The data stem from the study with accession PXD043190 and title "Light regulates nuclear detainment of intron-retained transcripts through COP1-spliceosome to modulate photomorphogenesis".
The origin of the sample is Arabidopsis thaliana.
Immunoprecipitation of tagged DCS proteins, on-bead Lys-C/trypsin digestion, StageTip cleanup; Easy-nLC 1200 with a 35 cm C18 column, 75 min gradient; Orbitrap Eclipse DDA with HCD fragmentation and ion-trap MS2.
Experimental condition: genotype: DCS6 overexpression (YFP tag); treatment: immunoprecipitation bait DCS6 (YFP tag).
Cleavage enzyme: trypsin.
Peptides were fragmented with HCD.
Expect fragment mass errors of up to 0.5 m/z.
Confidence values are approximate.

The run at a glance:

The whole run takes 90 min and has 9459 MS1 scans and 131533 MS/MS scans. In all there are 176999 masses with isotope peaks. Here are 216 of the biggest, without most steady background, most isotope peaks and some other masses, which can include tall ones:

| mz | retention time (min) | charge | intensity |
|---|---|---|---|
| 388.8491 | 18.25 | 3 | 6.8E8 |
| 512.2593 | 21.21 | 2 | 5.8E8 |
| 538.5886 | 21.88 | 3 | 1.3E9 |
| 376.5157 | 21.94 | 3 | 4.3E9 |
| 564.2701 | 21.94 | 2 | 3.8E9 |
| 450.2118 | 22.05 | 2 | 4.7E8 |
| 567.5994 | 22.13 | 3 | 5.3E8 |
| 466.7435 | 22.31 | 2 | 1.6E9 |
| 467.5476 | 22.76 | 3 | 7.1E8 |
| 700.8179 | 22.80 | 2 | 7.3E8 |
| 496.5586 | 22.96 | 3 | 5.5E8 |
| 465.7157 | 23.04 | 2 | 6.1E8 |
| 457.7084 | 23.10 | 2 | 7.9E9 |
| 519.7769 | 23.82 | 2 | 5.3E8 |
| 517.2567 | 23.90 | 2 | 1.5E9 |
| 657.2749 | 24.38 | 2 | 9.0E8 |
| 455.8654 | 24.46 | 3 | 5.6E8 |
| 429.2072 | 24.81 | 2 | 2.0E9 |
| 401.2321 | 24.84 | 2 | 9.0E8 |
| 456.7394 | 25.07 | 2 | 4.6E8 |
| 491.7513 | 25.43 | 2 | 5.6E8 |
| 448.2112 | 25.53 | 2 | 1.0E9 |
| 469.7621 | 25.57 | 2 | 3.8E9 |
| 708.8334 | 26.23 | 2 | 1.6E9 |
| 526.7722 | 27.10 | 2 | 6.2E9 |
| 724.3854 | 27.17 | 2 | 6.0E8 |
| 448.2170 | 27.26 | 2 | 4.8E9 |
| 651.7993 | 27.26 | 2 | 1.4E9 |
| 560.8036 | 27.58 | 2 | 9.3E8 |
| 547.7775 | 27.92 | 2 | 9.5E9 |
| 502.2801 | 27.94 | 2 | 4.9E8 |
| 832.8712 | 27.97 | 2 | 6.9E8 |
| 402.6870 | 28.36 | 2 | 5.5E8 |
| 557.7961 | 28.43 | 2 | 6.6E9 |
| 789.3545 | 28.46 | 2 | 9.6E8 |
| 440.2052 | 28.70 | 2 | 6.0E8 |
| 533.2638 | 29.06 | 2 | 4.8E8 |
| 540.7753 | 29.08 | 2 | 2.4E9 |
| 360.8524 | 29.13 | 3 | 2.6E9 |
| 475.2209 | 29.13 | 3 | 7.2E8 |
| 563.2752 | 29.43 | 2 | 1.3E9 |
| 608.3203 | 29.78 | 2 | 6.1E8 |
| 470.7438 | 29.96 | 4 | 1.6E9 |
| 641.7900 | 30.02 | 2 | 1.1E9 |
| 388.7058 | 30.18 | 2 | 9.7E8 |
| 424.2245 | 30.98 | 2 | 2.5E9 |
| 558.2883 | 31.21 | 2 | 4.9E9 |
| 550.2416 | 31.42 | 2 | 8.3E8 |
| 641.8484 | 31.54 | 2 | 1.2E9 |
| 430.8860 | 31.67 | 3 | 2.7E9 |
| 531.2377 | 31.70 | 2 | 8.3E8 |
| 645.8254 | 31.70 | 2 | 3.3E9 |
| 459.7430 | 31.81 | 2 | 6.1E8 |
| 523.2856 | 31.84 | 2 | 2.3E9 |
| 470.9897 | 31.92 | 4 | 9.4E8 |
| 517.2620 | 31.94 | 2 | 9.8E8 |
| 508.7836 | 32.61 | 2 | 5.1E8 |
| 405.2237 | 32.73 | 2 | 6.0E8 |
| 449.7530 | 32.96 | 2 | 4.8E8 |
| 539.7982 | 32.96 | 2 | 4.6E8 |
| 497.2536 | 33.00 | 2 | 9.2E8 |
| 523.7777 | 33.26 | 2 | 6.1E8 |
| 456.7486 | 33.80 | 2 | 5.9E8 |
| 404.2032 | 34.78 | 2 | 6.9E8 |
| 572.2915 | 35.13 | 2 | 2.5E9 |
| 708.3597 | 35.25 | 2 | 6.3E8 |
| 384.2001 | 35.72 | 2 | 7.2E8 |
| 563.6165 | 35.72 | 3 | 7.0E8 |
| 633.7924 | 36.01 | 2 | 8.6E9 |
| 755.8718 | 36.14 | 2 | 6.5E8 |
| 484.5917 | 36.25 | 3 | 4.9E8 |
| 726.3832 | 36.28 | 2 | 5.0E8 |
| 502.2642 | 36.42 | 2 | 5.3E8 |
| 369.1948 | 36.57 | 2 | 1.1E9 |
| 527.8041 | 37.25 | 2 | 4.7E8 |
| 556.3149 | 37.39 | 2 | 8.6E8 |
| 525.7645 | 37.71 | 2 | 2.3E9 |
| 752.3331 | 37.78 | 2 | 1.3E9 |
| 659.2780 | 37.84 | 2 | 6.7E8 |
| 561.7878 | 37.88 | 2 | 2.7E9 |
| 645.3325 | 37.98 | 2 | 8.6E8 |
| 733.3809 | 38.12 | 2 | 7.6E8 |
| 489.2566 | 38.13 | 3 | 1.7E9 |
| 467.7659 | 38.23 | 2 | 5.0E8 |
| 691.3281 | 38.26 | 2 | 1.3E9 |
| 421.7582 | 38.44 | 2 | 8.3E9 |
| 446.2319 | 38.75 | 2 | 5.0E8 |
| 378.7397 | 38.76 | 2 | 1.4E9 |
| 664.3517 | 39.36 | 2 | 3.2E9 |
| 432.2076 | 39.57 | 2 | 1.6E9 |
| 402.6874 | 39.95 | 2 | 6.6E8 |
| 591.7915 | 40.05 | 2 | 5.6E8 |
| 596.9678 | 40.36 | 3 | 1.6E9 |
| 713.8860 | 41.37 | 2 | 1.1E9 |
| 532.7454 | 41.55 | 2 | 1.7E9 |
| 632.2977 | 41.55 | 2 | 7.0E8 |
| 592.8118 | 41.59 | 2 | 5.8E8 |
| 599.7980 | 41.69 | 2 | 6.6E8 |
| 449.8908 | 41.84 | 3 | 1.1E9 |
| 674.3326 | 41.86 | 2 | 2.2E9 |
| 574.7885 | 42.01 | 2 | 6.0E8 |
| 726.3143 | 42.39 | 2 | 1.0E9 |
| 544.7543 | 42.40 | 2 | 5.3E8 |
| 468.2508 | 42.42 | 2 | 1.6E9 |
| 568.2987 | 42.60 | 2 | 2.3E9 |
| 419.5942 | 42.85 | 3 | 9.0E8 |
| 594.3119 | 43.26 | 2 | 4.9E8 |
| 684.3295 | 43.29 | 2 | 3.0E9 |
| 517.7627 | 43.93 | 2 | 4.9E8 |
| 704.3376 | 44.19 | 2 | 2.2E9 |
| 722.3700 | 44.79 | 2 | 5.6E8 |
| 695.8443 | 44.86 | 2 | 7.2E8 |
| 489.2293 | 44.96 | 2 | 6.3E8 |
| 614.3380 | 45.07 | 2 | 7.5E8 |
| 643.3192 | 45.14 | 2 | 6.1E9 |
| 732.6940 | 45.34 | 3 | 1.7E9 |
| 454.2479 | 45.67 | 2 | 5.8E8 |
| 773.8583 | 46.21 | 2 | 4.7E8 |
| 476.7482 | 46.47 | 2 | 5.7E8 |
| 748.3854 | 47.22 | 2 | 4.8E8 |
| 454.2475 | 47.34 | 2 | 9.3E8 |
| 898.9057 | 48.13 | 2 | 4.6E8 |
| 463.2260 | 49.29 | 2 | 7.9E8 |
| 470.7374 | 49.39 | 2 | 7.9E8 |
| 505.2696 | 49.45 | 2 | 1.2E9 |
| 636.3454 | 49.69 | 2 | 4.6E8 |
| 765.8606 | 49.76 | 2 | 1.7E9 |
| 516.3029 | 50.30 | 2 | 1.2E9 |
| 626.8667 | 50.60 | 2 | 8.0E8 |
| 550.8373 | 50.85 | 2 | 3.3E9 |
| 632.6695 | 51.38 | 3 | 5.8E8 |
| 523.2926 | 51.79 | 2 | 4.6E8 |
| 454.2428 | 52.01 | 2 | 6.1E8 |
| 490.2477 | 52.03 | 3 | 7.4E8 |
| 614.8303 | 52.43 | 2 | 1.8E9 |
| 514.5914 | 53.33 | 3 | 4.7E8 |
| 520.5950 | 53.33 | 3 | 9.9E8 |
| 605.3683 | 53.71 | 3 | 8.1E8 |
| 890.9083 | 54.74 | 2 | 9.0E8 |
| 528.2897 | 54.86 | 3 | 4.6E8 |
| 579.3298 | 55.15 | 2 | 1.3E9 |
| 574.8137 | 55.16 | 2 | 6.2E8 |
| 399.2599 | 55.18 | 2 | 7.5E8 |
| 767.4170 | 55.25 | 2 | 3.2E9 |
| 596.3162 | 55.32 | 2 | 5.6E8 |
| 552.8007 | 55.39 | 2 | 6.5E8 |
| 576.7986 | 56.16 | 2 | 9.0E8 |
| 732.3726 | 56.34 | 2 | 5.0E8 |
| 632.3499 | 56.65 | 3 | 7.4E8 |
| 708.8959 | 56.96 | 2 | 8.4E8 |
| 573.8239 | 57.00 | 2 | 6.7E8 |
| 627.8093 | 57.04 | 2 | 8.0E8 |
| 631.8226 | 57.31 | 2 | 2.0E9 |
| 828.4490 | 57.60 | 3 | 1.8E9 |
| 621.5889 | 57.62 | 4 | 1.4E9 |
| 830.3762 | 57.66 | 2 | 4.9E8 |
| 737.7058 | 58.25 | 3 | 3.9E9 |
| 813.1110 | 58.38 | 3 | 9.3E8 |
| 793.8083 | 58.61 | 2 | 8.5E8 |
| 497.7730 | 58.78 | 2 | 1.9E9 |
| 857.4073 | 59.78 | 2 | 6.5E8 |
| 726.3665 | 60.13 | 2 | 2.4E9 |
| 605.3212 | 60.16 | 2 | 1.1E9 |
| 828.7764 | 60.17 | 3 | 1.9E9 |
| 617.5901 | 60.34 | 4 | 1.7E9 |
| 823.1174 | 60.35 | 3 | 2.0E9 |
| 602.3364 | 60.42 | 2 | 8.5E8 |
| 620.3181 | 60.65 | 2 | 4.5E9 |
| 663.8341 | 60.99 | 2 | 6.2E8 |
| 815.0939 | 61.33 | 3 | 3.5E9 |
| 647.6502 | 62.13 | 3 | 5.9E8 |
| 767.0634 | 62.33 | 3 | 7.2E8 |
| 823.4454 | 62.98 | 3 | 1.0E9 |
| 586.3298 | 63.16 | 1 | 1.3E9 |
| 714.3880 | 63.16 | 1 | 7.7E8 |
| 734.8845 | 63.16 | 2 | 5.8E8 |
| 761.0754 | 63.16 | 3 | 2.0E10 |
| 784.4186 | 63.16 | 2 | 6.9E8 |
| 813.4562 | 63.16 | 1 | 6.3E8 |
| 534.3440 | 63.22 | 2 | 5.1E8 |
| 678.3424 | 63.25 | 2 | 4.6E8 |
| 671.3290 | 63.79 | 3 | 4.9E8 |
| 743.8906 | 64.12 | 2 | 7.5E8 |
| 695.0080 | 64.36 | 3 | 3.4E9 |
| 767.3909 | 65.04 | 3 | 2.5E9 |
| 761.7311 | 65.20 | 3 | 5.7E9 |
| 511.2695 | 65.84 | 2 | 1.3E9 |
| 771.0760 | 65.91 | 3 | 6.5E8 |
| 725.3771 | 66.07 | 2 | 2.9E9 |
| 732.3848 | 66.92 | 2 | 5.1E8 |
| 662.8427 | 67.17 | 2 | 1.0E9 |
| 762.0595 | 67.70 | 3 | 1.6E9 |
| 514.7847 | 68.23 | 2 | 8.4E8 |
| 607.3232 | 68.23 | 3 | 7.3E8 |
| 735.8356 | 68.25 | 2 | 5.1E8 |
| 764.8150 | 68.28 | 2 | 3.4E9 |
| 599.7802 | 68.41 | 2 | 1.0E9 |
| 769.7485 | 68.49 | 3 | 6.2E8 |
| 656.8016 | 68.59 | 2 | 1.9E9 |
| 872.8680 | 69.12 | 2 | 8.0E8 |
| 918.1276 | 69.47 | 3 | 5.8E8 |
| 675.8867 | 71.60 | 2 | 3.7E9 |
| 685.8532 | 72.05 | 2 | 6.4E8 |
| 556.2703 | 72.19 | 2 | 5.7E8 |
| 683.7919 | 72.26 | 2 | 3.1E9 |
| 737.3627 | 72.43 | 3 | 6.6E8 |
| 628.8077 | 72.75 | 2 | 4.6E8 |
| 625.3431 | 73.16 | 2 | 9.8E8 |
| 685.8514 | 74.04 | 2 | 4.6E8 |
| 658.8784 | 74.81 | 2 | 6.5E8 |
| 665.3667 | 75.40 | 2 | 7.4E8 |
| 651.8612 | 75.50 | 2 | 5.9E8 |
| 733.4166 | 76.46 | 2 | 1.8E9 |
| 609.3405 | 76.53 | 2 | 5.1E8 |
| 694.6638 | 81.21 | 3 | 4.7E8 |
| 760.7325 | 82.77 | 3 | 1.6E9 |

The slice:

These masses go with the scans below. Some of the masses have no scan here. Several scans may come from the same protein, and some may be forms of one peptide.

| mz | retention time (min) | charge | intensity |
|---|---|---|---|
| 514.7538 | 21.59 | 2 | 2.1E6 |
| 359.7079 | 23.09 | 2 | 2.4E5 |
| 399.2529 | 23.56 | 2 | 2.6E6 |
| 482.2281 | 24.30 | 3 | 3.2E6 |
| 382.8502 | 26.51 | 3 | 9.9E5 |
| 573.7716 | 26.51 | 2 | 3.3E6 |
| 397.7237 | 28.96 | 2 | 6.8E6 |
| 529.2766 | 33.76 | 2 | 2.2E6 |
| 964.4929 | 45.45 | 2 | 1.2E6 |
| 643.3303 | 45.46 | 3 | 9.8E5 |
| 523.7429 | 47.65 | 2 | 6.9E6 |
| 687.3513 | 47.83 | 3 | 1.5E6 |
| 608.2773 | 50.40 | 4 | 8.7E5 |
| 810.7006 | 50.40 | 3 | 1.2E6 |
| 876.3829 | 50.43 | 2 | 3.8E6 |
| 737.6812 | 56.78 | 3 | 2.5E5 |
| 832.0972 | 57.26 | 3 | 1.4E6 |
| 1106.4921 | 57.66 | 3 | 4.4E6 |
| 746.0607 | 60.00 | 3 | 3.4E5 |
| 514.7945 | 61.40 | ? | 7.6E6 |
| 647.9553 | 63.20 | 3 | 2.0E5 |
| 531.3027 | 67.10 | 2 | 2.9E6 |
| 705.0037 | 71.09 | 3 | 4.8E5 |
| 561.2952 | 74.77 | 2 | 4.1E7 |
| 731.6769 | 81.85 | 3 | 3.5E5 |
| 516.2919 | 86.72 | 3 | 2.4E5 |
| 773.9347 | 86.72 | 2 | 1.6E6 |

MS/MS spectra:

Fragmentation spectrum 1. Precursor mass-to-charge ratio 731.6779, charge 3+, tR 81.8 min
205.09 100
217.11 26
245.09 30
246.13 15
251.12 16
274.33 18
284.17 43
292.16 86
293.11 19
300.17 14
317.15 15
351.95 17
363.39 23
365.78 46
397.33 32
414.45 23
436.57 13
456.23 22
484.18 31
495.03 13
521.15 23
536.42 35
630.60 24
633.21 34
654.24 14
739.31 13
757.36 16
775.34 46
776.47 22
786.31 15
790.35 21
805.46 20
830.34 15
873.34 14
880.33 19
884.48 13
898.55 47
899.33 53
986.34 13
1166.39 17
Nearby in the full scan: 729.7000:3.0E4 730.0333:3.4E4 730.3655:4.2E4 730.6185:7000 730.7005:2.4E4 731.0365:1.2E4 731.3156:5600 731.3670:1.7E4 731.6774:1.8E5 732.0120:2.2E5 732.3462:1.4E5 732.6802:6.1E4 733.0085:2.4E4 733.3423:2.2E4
Assignment: DYKEPPPAPFFEPGELSSW (0.85)
Marked peaks: y1 (205.09) | a2 (251.12) | y2 (292.16) | b5++ (317.15) | b6++ (365.78) | b7++ (414.45) | b4 (536.42) | b5 (633.21) | y7-H2O (757.36) | y7 (775.34) | y7 isotope (776.47) | b8-H2O (880.33) | b8 (898.55)

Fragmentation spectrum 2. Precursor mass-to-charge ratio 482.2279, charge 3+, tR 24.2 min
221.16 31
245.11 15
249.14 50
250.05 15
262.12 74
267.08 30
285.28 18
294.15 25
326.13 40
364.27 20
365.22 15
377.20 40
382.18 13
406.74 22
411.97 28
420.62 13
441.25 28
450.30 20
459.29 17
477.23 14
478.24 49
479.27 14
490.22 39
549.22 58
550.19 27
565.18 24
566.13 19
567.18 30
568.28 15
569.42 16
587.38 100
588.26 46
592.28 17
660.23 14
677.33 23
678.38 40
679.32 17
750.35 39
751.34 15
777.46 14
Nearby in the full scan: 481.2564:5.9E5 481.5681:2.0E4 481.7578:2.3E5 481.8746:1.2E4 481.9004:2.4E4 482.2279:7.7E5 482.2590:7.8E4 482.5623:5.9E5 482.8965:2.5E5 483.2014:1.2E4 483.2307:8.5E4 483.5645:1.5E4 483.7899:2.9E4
Assignment: EHDNAKYPLDDK (0.99)
Marked peaks: y2-NH3 (245.11) | y2 (262.12) | b2 (267.08) | y3 (377.20) | b3 (382.18) | b7-H2O++ (420.62) | b8++ (478.24) | y4 (490.22) | b5-H2O (549.22) | b5 (567.18) | b5 isotope (568.28) | y5 (587.38) | y5 isotope (588.26) | b10++ (592.28) | b6-H2O (677.33) | y6 (750.35) | y6 isotope (751.34)

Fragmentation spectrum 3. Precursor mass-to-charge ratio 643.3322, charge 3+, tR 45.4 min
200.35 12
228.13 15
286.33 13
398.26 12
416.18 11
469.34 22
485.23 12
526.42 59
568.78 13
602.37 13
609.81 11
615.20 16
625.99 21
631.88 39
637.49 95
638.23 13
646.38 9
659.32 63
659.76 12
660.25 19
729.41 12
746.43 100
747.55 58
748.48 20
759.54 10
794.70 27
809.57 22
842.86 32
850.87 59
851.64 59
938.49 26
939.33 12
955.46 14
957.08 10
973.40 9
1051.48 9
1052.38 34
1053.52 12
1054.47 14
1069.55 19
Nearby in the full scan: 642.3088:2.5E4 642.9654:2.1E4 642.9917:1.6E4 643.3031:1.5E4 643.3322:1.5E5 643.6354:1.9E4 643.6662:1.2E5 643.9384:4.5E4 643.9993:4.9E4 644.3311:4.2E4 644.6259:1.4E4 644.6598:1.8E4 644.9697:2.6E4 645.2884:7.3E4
Assignment: QVIDRDVENLSGGELQR (0.99)
Marked peaks: b2 (228.13) | y3-H2O (398.26) | y3 (416.18) | b8-H2O++ (469.34) | b9-H2O++ (526.42) | y5 (602.37) | p-H2O+++ (637.49) | y6 (659.32) | y7-NH3 (729.41) | y7 (746.43) | y7 isotope (747.55) | y14++ (794.70) | y15++ (850.87) | b8-NH3 (938.49) | b8-NH3 isotope (939.33) | b8 (955.46) | y9 (973.40) | b9-H2O (1051.48) | b9 (1069.55)

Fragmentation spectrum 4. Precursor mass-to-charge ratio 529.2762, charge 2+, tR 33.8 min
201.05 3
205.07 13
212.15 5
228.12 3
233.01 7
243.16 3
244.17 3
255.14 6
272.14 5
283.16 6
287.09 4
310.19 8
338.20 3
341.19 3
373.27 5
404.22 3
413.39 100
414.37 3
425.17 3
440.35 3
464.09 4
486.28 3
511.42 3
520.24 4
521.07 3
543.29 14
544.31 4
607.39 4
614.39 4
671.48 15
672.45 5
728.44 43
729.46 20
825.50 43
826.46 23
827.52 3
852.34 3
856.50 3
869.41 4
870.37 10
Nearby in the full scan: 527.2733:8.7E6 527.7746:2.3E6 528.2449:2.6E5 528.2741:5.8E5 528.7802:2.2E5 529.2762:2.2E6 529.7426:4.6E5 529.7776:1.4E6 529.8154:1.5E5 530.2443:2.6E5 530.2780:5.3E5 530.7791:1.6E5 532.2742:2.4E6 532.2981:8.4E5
Assignment: MTPGGAGLTPR (0.99)
Marked peaks: a2 (205.07) | b2 (233.01) | y2-NH3 (255.14) | y3 (373.27) | y9++ (413.39) | y4 (486.28) | y5 (543.29) | y6 (614.39) | y7 (671.48) | y7 isotope (672.45) | y8 (728.44) | y8 isotope (729.46) | y9 (825.50) | y9 isotope (826.46)

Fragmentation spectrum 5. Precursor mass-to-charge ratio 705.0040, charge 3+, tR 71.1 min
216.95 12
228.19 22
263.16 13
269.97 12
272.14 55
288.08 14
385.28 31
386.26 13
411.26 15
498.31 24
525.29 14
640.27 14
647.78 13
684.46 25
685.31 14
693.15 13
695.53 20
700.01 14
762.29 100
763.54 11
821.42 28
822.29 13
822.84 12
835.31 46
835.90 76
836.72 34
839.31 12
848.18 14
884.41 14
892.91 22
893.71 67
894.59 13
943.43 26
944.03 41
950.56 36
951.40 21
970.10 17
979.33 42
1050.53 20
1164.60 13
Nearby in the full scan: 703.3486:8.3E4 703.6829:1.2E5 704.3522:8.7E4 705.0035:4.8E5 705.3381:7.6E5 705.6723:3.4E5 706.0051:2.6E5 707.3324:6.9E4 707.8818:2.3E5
Assignment: GVATDFDENDVEHWLLPR (0.99)
Marked peaks: b3 (228.19) | y2 (272.14) | y3 (385.28) | y6++ (411.26) | y4 (498.31) | y8++ (525.29) | y10++ (640.27) | y5 (684.46) | y5 isotope (685.31) | y11-H2O++ (695.53) | y12++ (762.29) | y6 (821.42) | y6 isotope (822.29) | b8 (835.31) | y13++ (835.90) | y14++ (892.91) | y15++ (943.43) | y7 (950.56) | y7 isotope (951.40) | b17++ or y16-H2O++ (970.10) | y16++ (979.33) | y9 (1164.60)

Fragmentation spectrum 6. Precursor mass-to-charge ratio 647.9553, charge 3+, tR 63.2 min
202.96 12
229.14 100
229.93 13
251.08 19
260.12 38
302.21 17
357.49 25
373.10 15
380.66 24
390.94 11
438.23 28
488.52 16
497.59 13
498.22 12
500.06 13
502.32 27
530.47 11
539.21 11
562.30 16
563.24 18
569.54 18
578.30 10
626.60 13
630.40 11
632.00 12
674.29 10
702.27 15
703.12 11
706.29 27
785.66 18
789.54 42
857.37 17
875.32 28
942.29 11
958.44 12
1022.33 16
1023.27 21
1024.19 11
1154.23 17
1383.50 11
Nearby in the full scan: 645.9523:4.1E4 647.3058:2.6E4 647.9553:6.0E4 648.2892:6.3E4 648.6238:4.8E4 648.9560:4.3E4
Assignment: DSYM(ox)HPQFMSDVMKPL (0.98)
Marked peaks: b2 (202.96) | y2 (229.14) | b7++ (438.23) | y4 (488.52) | y6 (702.27) | y12-H2O++ (706.29) | y7 (789.54) | b14++ or b7-H2O (857.37) | b7 (875.32) | b8 (1022.33)

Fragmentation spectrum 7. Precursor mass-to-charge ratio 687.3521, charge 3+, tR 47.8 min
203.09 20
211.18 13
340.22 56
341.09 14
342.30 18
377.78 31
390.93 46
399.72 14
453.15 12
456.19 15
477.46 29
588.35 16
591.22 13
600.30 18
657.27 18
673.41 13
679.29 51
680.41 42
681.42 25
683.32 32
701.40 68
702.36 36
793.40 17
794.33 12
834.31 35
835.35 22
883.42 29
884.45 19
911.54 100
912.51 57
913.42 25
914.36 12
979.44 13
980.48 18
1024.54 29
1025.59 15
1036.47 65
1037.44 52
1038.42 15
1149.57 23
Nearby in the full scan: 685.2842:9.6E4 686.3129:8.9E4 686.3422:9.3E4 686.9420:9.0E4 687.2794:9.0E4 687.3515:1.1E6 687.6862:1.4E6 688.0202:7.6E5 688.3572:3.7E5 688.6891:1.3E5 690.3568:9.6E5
Assignment: LRDSQTPLLGGENPELHPS (0.99)
Marked peaks: y2 (203.09) | y3 (340.22) | b7++ (399.72) | y4 (453.15) | b8++ (456.19) | b5 (600.30) | a6 (673.41) | y6 (679.29) | b6-H2O (683.32) | b6 (701.40) | b6 isotope (702.36) | y7 (793.40) | b8 (911.54) | b8 isotope (912.51) | y9 (979.44) | b9 (1024.54) | b9 isotope (1025.59) | y10 (1036.47) | y10 isotope (1037.44) | y11 (1149.57)

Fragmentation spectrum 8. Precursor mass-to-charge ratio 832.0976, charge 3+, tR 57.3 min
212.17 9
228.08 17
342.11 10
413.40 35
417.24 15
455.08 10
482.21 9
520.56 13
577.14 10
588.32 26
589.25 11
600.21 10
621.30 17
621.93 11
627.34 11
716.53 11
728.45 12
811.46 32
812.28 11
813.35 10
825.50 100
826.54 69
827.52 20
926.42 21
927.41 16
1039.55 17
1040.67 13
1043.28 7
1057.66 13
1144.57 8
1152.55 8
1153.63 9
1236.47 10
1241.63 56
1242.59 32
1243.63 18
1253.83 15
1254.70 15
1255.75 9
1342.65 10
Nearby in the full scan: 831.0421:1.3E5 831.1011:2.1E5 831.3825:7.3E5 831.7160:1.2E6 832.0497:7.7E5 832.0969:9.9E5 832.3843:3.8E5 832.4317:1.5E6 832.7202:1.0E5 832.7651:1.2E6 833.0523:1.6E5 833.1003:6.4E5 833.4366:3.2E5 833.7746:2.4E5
Relative to scan 4, this peptide measures about 1436.73 Da heavier. The peaks in common include that scan's y8, y9 and y9++.
Assignment: KEIQTPNPMLTPSMTPGGAGLTPR (0.90)
Marked peaks: y9++ (413.40) | b4-NH3 (482.21) | b9++ (520.56) | b10++ (577.14) | y13++ (621.30) | b11++ (627.34) | y8 (728.45) | b7 (811.46) | b7 isotope (812.28) | y9 (825.50) | y9 isotope (826.54) | y10 (926.42) | y10 isotope (927.41) | b9 (1039.55) | b9 isotope (1040.67) | y11 (1057.66) | y12 (1144.57) | b10 (1152.55) | y13 (1241.63) | y13 isotope (1242.59) | b11 (1253.83) | y14 (1342.65)

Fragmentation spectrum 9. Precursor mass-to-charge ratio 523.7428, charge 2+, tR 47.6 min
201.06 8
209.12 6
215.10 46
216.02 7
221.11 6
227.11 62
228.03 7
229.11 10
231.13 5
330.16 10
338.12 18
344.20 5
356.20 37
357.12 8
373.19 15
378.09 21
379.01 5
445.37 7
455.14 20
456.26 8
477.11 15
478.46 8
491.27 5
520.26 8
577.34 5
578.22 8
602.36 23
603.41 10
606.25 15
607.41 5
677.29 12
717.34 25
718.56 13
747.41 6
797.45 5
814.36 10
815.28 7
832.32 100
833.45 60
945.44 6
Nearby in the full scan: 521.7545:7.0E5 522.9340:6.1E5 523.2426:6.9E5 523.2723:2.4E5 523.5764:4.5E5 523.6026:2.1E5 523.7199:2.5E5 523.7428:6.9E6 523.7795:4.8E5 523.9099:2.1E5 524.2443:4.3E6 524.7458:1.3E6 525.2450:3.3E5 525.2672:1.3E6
Assignment: TLDDFVEAH (0.99)
Marked peaks: y2-H2O (209.12) | b2 (215.10) | y2 (227.11) | b3 (330.16) | y3-H2O (338.12) | y3 (356.20) | y3 isotope (357.12) | b4 (445.37) | y4 (455.14) | y4 isotope (456.26) | y5 (602.36) | y5 isotope (603.41) | y6 (717.34) | y7-H2O (814.36) | y7-H2O isotope (815.28) | y7 (832.32) | y7 isotope (833.45) | y8 (945.44)

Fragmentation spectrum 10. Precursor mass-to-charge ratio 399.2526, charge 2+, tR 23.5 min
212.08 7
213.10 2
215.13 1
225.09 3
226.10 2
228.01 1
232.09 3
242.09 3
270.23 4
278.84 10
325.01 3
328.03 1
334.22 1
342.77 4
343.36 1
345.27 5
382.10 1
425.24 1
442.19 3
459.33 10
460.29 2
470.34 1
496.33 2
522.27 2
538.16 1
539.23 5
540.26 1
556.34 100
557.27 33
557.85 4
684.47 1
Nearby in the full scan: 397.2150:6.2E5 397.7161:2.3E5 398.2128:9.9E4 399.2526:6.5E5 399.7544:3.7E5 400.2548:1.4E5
Assignment: LKPNLGR (0.99)
Marked peaks: b2-NH3 (225.09) | y2 (232.09) | b2 (242.09) | y5++ (278.84) | y6++ (342.77) | y3 (345.27) | y4-NH3 (442.19) | y4 (459.33) | y4 isotope (460.29) | y5-NH3 (539.23) | y5-NH3 isotope (540.26) | y5 (556.34) | y5 isotope (557.27)

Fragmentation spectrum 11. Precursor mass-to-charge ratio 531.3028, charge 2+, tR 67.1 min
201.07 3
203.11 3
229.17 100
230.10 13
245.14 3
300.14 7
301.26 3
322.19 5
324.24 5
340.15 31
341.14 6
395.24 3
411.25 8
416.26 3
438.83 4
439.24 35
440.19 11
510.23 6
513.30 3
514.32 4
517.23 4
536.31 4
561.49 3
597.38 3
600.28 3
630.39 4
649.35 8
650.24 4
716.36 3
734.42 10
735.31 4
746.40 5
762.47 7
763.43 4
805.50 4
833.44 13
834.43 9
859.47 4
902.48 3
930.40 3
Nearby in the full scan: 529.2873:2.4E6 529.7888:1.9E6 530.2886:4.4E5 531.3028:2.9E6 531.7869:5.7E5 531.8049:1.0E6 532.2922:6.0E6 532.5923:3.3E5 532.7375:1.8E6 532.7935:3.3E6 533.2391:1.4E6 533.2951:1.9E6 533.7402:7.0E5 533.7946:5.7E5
Assignment: DSHVPILAPL (0.99)
Marked peaks: b2 (203.11) | y2 (229.17) | y3 (300.14) | b3-H2O (322.19) | b3 (340.15) | y4-H2O (395.24) | a4 (411.25) | b4 (439.24) | b4 isotope (440.19) | b5 (536.31) | b6 (649.35) | b6 isotope (650.24) | a7 (734.42) | b7 (762.47) | b7 isotope (763.43) | a8 (805.50) | b8 (833.44) | y8 (859.47) | a9 (902.48) | b9 (930.40)

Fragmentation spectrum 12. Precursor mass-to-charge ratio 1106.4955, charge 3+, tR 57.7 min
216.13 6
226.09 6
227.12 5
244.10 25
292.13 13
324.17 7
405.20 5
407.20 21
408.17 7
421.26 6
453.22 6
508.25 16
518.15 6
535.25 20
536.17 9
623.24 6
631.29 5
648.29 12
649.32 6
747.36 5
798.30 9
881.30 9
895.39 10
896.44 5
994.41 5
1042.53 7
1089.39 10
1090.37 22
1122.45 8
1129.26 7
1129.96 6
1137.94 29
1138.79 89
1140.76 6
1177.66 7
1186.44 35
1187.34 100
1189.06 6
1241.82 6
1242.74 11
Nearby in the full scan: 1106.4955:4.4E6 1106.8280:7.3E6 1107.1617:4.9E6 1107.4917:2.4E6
Assignment: NEYQIVAQPPPEESEEPEEKIEEDMSDR (0.90)
Marked peaks: a2 (216.13) | b2-H2O (226.09) | b2 (244.10) | b3 (407.20) | b3 isotope (408.17) | y4 (508.25) | b4-NH3 (518.15) | b4 (535.25) | b4 isotope (536.17) | y5 (623.24) | b5-NH3 (631.29) | b5 (648.29) | b5 isotope (649.32) | b6 (747.36) | y7 (881.30) | y8 (994.41) | y18++ or b19-H2O++ (1089.39) | y9 (1122.45) | y19++ (1137.94) | b10 (1140.76) | y20-H2O++ (1177.66) | y20++ (1186.44)

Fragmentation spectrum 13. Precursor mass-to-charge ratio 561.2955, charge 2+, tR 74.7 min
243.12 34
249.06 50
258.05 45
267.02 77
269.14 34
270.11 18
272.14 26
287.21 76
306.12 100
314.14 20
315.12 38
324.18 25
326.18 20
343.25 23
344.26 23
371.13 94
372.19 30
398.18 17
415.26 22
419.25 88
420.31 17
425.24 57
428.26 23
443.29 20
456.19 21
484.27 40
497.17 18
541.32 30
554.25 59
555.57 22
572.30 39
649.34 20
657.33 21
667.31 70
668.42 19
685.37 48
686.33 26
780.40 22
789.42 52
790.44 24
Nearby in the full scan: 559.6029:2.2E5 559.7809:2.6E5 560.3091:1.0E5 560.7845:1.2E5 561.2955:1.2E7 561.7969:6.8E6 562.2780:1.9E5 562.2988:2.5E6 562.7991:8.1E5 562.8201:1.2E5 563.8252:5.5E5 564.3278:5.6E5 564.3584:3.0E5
Assignment: GSGLGAEIIGTF (0.99)
Marked peaks: y2 (267.02) | a4 (287.21) | b4 (315.12) | y3 (324.18) | a6 (415.26) | b6-H2O (425.24) | b6 (443.29) | b7-H2O (554.25) | b7 (572.30) | a8 (657.33) | b8-H2O (667.31) | b8-H2O isotope (668.42) | b8 (685.37) | b8 isotope (686.33) | b9-H2O (780.40)

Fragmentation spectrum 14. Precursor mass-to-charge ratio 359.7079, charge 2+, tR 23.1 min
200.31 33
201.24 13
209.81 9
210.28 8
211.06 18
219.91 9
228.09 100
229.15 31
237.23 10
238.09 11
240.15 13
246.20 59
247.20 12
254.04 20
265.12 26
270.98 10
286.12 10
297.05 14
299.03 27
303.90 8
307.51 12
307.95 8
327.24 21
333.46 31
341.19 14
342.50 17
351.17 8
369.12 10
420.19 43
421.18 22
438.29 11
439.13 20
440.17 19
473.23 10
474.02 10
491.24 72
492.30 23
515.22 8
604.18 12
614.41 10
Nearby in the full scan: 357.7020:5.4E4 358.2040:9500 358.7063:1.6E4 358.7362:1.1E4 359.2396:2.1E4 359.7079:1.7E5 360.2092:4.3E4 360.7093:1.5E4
Assignment: NLASSVK (0.98)
Marked peaks: a2 (200.31) | b2-H2O (210.28) | b2-NH3 (211.06) | b2 (228.09) | y2 (246.20) | b3 (299.03) | y3 (333.46) | b4-NH3 (369.12) | y4 (420.19) | b5 (473.23) | y5 (491.24) | y5 isotope (492.30) | y6 (604.18)

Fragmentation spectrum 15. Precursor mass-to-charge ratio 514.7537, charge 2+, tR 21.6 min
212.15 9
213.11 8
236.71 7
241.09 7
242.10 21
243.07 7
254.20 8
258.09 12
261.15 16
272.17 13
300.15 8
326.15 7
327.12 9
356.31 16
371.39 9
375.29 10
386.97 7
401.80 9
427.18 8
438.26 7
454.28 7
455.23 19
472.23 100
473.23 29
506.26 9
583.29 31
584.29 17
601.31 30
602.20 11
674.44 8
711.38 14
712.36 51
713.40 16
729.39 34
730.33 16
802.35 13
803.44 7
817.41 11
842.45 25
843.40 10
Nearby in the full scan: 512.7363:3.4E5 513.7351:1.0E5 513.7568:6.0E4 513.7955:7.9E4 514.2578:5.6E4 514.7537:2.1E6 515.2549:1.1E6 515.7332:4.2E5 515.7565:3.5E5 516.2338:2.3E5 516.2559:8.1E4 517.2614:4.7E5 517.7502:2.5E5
Assignment: GEIQEPNNK (0.95)
Marked peaks: y4++ (236.71) | y2 (261.15) | a3 (272.17) | b3 (300.15) | y6-H2O++ (356.31) | y3 (375.29) | y4-H2O (454.28) | y4-NH3 (455.23) | y4 (472.23) | y4 isotope (473.23) | y5 (601.31) | y5 isotope (602.20) | y6-H2O (711.38) | y6-NH3 (712.36) | y6-NH3 isotope (713.40) | y6 (729.39) | y6 isotope (730.33) | y7 (842.45) | y7 isotope (843.40)

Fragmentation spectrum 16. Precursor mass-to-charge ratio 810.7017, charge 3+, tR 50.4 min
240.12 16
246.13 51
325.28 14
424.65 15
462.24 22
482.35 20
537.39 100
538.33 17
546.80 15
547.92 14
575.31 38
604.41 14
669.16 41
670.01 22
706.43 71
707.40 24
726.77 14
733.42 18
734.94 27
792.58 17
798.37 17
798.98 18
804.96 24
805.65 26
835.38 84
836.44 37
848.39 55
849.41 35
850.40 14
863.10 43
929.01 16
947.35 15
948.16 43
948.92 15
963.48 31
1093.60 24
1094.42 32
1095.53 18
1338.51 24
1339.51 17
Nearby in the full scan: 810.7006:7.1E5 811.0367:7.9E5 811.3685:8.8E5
Assignment: PARPDPVDMDEDEKEMLSEAR (0.99)
Marked peaks: y2 (246.13) | b3 (325.28) | b8++ (424.65) | y4 (462.24) | y8++ (482.35) | b5 (537.39) | b5 isotope (538.33) | y9++ (546.80) | y5 (575.31) | y10++ (604.41) | y11++ (669.16) | y6 (706.43) | y6 isotope (707.40) | y12++ (726.77) | b7 (733.42) | b14++ (798.37) | p-H2O+++ (804.96) | y7 (835.38) | y7 isotope (836.44) | b8 (848.39) | b15++ (863.10) | y16++ (947.35) | y8 (963.48) | b10 (1094.42) | b10 isotope (1095.53) | b12 (1338.51) | b12 isotope (1339.51)

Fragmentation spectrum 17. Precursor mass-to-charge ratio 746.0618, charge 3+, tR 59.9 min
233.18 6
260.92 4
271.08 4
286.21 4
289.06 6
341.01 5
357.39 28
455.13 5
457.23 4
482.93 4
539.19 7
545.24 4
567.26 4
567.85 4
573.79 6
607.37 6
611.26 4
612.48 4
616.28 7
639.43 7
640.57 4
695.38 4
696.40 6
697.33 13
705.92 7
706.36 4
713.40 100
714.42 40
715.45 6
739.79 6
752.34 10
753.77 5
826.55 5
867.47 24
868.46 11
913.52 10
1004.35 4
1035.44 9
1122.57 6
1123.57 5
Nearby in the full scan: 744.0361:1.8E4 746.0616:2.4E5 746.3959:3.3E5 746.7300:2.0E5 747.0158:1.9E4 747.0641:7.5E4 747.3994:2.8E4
Assignment: FLQLHLDPASSNSLPANGNIK (0.99)
Marked peaks: a2 (233.18) | y7++ (357.39) | y9++ (457.23) | b8++ (482.93) | y5 (545.24) | y6 (616.28) | b5 (639.43) | y7-H2O (695.38) | y7-NH3 (696.40) | b13++ (705.92) | y7 (713.40) | y7 isotope (714.42) | b6 (752.34) | y8 (826.55) | b7 (867.47) | b7 isotope (868.46) | y9 (913.52) | b9 (1035.44) | b10 (1122.57) | b10 isotope (1123.57)

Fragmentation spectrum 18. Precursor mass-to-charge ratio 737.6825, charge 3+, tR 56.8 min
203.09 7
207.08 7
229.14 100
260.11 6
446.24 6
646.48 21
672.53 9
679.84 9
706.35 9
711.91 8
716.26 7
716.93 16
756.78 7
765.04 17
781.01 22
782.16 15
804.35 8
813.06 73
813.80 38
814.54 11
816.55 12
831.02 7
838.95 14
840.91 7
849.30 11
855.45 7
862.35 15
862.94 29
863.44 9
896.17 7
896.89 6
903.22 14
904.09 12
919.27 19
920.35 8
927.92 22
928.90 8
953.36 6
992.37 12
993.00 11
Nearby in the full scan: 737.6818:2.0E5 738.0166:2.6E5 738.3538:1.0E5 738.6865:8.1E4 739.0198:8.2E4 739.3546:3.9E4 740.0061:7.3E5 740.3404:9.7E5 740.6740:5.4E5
Assignment: IRDSYM(ox)HPQFMSDVMKPL (0.75)
Marked peaks: y2 (229.14) | b10++ (646.48) | y12-H2O++ (706.35) | b11++ (711.91) | b13++ (813.06) | b14++ (862.35) | b7 (919.27) | b15++ (927.92) | b16++ (992.37)

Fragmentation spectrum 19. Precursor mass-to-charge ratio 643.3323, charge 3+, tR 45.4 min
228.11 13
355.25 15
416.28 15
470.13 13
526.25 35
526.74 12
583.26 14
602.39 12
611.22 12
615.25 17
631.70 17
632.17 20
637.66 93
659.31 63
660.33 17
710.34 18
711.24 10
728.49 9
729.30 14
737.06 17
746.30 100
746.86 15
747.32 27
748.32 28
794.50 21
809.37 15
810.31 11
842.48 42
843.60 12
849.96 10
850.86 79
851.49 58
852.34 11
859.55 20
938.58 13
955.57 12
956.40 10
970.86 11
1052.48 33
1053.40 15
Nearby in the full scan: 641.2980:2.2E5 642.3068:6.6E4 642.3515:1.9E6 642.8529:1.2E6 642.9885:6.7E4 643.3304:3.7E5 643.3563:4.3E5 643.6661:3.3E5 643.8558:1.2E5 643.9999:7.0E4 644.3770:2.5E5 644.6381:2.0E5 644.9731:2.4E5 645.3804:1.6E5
The same precursor as scan 3 and at about the same time. The peaks in common include scan 3's b2, b8, y3, y5, y6, y7, y14++ and y15++.
Assignment: QVIDRDVENLSGGELQR (0.99)
Marked peaks: b2 (228.11) | y3 (416.28) | b9-H2O++ (526.25) | y5 (602.39) | p-H2O+++ (637.66) | y6 (659.31) | y6 isotope (660.33) | b6-NH3 (710.34) | b6-NH3 isotope (711.24) | y7-NH3 (729.30) | y13++ (737.06) | y7 (746.30) | y14++ (794.50) | b7-NH3 (809.37) | y15++ (850.86) | y8 (859.55) | b8 (955.57)

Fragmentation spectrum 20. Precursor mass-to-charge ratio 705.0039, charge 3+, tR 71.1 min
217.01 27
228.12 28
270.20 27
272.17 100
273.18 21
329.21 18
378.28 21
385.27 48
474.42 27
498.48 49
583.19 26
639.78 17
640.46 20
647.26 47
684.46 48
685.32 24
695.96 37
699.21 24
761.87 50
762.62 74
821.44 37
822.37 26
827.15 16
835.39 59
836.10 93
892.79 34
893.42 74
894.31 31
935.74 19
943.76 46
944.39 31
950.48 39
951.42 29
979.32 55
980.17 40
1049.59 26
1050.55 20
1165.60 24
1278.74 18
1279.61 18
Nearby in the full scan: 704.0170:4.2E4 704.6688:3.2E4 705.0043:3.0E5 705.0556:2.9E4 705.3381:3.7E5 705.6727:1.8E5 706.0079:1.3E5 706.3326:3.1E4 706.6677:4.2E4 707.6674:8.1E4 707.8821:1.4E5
Same precursor as scan 5 and at about the same time. The peaks in common include scan 5's y5, y6, y7, y10++, y12++, y14++, y15++ and y16++.
Assignment: GVATDFDENDVEHWLLPR (0.99)
Marked peaks: b3 (228.12) | y2 (272.17) | b4 (329.21) | y3 (385.27) | y4 (498.48) | y9++ (583.19) | y10++ (639.78) | b12++ (647.26) | y5 (684.46) | y5 isotope (685.32) | p-H2O+++ (699.21) | y12++ (761.87) | y6 (821.44) | b8 or y13++ (835.39) | y14++ (892.79) | y15++ (943.76) | y7 (950.48) | y7 isotope (951.42) | y16++ (979.32) | y8 (1049.59) | y8 isotope (1050.55) | y10 (1278.74) | y10 isotope (1279.61)

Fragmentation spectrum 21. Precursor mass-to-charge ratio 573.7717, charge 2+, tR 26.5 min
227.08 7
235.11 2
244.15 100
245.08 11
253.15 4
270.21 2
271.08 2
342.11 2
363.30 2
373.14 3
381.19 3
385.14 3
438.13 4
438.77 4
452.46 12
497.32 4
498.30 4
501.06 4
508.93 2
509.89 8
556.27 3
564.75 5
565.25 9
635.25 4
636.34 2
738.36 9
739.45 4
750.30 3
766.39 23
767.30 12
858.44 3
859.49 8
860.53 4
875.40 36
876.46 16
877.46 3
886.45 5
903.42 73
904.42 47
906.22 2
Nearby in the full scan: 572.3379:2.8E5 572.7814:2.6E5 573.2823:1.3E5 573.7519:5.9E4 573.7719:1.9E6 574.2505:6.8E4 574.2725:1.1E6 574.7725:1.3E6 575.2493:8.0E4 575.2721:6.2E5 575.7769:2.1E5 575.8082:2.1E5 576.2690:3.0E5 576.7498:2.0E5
Assignment: IRDSYMHPQ (0.99)
Marked peaks: y2-NH3 (227.08) | y2 (244.15) | b2-NH3 (253.15) | b2 (270.21) | y3-H2O (363.30) | y3 (381.19) | b3 (385.14) | b7++ (452.46) | p-H2O++ (564.75) | b5 (635.25) | b5 isotope (636.34) | a6 (738.36) | b6 (766.39) | b6 isotope (767.30) | y7-H2O (859.49) | y7-H2O isotope (860.53) | b7-NH3 (886.45) | b7 (903.42) | b7 isotope (904.42)

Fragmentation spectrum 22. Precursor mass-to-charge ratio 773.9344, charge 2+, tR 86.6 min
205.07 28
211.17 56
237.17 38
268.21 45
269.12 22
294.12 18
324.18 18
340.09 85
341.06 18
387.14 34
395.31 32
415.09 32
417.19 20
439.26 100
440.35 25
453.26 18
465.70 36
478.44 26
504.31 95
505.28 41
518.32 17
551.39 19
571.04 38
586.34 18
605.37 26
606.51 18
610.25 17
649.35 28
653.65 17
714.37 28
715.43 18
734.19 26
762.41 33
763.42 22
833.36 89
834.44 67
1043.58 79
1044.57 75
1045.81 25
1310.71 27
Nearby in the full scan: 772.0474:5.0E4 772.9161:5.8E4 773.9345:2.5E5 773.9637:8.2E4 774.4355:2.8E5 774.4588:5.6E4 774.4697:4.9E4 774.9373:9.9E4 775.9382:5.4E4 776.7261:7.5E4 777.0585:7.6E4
Compared with scan 11, this peptide measures about 485.26 Da heavier. Recurring here: scan 11's b3, b4, b6, b7 and b8. Shifted by that mass: that scan's y2 to 714.37 (y7 here).
Assignment: DSHVPILAPLPIGFA (0.99)
Marked peaks: y2 (237.17) | y3 (294.12) | b3 (340.09) | b8++ (417.19) | b4 (439.26) | b4 isotope (440.35) | b9++ (465.70) | y5 (504.31) | y5 isotope (505.28) | b5-H2O (518.32) | b11++ (571.04) | b6 (649.35) | y7 (714.37) | b7 (762.41) | b8 (833.36) | b10 (1043.58) | b13 (1310.71)

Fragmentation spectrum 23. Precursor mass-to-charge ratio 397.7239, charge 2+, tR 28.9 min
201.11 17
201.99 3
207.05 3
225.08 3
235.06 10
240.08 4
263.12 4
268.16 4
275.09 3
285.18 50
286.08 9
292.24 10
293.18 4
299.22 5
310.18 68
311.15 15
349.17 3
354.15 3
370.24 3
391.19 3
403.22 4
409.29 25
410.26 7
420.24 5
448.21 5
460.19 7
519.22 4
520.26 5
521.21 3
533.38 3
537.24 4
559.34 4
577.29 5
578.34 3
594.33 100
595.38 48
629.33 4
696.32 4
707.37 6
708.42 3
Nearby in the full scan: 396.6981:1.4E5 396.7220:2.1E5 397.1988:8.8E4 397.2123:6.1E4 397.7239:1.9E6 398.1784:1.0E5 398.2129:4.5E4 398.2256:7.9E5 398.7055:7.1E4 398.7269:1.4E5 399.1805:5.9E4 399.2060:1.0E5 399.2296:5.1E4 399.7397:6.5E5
Assignment: SLAGGVYK (0.55) / SLGAGVYK (0.05)
These differ by one swap of neighbours.
Marked peaks for the first candidate: b2 (201.11) | y2-H2O (292.24) | y2 (310.18) | y3-H2O (391.19) | y3 (409.29) | y3 isotope (410.26) | y4-H2O (448.21) | y6-NH3 (577.29) | y6 (594.33) | y6 isotope (595.38) | y7 (707.37) | y7 isotope (708.42)

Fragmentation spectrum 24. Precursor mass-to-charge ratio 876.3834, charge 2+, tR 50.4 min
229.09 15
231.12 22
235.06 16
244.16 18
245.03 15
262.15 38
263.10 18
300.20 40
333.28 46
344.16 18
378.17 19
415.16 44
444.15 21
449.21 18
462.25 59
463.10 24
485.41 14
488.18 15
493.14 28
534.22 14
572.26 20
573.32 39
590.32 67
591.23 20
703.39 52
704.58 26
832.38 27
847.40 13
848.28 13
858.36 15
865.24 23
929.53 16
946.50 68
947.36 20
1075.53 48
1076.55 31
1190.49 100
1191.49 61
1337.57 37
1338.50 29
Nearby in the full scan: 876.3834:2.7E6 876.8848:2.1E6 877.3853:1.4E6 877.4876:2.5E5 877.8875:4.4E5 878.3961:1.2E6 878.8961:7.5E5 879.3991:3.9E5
Assignment: AIDDFDENELQEADK (0.99)
Marked peaks: y2-H2O (244.16) | y2 (262.15) | b3 (300.20) | y3 (333.28) | b4 (415.16) | y4-H2O (444.15) | y4 (462.25) | y4 isotope (463.10) | a5 (534.22) | y5-H2O (572.26) | y5-NH3 (573.32) | y5 (590.32) | y5 isotope (591.23) | y6 (703.39) | y6 isotope (704.58) | y7 (832.38) | y8-NH3 (929.53) | y8 (946.50) | y8 isotope (947.36) | y9 (1075.53) | y9 isotope (1076.55) | y10 (1190.49) | y10 isotope (1191.49) | y11 (1337.57) | y11 isotope (1338.50)

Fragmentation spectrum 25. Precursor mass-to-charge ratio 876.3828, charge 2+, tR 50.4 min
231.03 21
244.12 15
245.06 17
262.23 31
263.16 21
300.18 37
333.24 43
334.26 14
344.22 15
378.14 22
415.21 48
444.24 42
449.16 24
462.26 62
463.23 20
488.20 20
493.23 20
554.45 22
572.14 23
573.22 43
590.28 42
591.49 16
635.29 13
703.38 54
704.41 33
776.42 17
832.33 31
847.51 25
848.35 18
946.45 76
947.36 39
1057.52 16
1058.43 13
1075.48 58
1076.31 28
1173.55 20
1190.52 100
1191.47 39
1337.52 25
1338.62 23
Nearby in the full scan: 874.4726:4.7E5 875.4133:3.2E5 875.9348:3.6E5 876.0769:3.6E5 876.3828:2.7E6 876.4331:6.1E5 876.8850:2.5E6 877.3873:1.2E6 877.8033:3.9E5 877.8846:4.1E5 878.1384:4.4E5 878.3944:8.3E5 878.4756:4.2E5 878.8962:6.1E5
The same precursor as scan 24 and at about the same time. Shared peaks include scan 24's y4, y5, y6, y7, y8, y9, y10 and y11.
Assignment: AIDDFDENELQEADK (0.99)
Marked peaks: y2-H2O (244.12) | y2-NH3 (245.06) | y2 (262.23) | b3 (300.18) | y3 (333.24) | b4 (415.21) | y4-H2O (444.24) | y4 (462.26) | y4 isotope (463.23) | y5-NH3 (573.22) | y5 (590.28) | y6 (703.38) | y7 (832.33) | y8 (946.45) | y8 isotope (947.36) | y9-H2O (1057.52) | y9 (1075.48) | y9 isotope (1076.31) | y10-NH3 (1173.55) | y10 (1190.52) | y10 isotope (1191.47) | y11 (1337.52) | y11 isotope (1338.62)

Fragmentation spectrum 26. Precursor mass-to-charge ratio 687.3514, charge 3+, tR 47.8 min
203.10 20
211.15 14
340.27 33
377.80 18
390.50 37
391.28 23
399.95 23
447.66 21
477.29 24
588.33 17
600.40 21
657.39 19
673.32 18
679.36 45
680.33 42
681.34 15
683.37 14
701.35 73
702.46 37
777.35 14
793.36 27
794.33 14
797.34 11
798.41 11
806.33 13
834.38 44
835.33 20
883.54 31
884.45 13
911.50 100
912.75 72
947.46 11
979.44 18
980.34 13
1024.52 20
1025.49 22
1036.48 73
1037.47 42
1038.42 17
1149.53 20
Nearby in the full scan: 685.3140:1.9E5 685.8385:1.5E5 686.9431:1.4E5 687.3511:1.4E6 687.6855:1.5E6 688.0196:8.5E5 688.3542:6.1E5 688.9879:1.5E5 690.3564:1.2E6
Same precursor as scan 7 and at about the same time. Recurring here: that scan's b8, b9, y2, y6, y7, y9, y10 and y11.
Assignment: LRDSQTPLLGGENPELHPS (0.99)
Marked peaks: y2 (203.10) | y3 or y6++ (340.27) | b7++ (399.95) | b5 (600.40) | a6 (673.32) | y6 (679.36) | b6-H2O (683.37) | b6 (701.35) | b6 isotope (702.46) | y7 (793.36) | y7 isotope (794.33) | b7 (798.41) | a8 (883.54) | b8 (911.50) | y9 (979.44) | y9 isotope (980.34) | b9 (1024.52) | y10 (1036.48) | y10 isotope (1037.47) | y11 (1149.53)

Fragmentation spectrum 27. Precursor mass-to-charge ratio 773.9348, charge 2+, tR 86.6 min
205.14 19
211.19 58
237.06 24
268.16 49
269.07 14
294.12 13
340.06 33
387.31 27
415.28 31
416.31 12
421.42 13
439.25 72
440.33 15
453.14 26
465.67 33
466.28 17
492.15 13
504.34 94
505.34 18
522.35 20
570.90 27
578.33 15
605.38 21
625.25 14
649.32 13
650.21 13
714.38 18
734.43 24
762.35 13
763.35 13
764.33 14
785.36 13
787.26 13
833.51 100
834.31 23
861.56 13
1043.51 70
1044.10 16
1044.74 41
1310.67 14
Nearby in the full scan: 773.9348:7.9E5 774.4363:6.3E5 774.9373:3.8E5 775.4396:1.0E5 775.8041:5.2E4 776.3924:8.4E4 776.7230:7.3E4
Same precursor as scan 22 and at about the same time. The peaks in common include that scan's b9++, b10, b11++, b13, y2, y3, y5 and y7.
Assignment: DSHVPILAPLPIGFA (0.99)
Marked peaks: y2 (237.06) | y3 (294.12) | b3 (340.06) | b4 (439.25) | b4 isotope (440.33) | b9++ (465.67) | y5 (504.34) | y5 isotope (505.34) | b10++ (522.35) | b11++ (570.90) | b6 (649.32) | y7 (714.38) | a7 (734.43) | b7 (762.35) | y8 (785.36) | b8 (833.51) | b10 (1043.51) | b13 (1310.67)

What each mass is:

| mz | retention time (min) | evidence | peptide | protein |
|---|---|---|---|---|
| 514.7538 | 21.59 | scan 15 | GEIQEPNNK | AAE3 |
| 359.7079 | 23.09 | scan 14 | NLASSVK | AAE3 |
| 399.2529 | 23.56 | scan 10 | LKPNLGR | ABCE2 (or a close relative) |
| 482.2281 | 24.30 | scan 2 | EHDNAKYPLDDK | CDC5 |
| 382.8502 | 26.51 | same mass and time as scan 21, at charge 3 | IRDSYMHPQ | ABCE2 |
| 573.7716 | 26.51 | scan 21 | IRDSYMHPQ | ABCE2 |
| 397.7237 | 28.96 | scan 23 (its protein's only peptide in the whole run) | SLAGGVYK (uncertain) | OFUT9, if the peptide is right (rests on one peptide) |
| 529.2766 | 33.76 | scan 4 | MTPGGAGLTPR | CDC5 |
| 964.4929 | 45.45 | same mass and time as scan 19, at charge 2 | QVIDRDVENLSGGELQR | ABCE2 |
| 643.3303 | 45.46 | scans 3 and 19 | QVIDRDVENLSGGELQR | ABCE2 |
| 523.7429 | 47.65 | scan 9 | TLDDFVEAH | CDC5 |
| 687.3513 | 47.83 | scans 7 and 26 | LRDSQTPLLGGENPELHPS | CDC5 |
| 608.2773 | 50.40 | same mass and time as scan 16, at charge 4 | PARPDPVDMDEDEKEMLSEAR | CDC5 |
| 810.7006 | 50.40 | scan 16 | PARPDPVDMDEDEKEMLSEAR | CDC5 |
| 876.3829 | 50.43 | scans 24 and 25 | AIDDFDENELQEADK | CDC5 |
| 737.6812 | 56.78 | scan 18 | IRDSYM(ox)HPQFMSDVMKPL (uncertain) | ABCE2, if the peptide is right |
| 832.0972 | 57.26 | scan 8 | KEIQTPNPMLTPSMTPGGAGLTPR | CDC5 |
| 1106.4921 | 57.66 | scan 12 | NEYQIVAQPPPEESEEPEEKIEEDMSDR | CDC5 |
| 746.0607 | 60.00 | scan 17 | FLQLHLDPASSNSLPANGNIK | At1g60070 |
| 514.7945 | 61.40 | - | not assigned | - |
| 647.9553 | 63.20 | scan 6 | DSYM(ox)HPQFMSDVMKPL | ABCE2 |
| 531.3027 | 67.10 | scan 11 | DSHVPILAPL | PIP1-1 (or a close relative) |
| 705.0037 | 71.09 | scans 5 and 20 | GVATDFDENDVEHWLLPR | NMT1 |
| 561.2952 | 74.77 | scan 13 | GSGLGAEIIGTF | PIP1-1 (or a close relative) |
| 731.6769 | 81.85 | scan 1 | DYKEPPPAPFFEPGELSSW | PIP1-1 (or a close relative) |
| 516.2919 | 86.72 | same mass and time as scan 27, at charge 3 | DSHVPILAPLPIGFA | PIP1-1 (or a close relative) |
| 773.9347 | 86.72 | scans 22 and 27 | DSHVPILAPLPIGFA | PIP1-1 (or a close relative) |

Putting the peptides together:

- Scans 1, 11, 13, 22 and 27: 4 peptides of Aquaporin PIP1-1 (PIP1-1, P61837). These scans cover residues 30-48, 175-186 and 204-218 of its 286 residues. Each could also come from a close relative.
- Scans 2, 4, 7, 8, 9, 12, 16, 24, 25 and 26: 8 peptides of Cell division cycle 5-like protein (CDC5, P92948). These scans cover residues 135-155, 375-393, 403-426, 489-516, 590-601, 621-635 and 654-662 of its 844 residues.
- Scans 3, 6, 10, 19 and 21: 4 peptides of ABC transporter E family member 2 (ABCE2, Q8LPJ4). These scans cover residues 127-133, 208-224 and 438-455 of its 605 residues. 1 of the peptides could also come from a close relative. Scan 18 may belong here too.
- Scans 14 and 15: 2 peptides of Oxalate--CoA ligase (AAE3, Q9SMT7). These scans cover residues 186-192 and 352-360 of its 514 residues.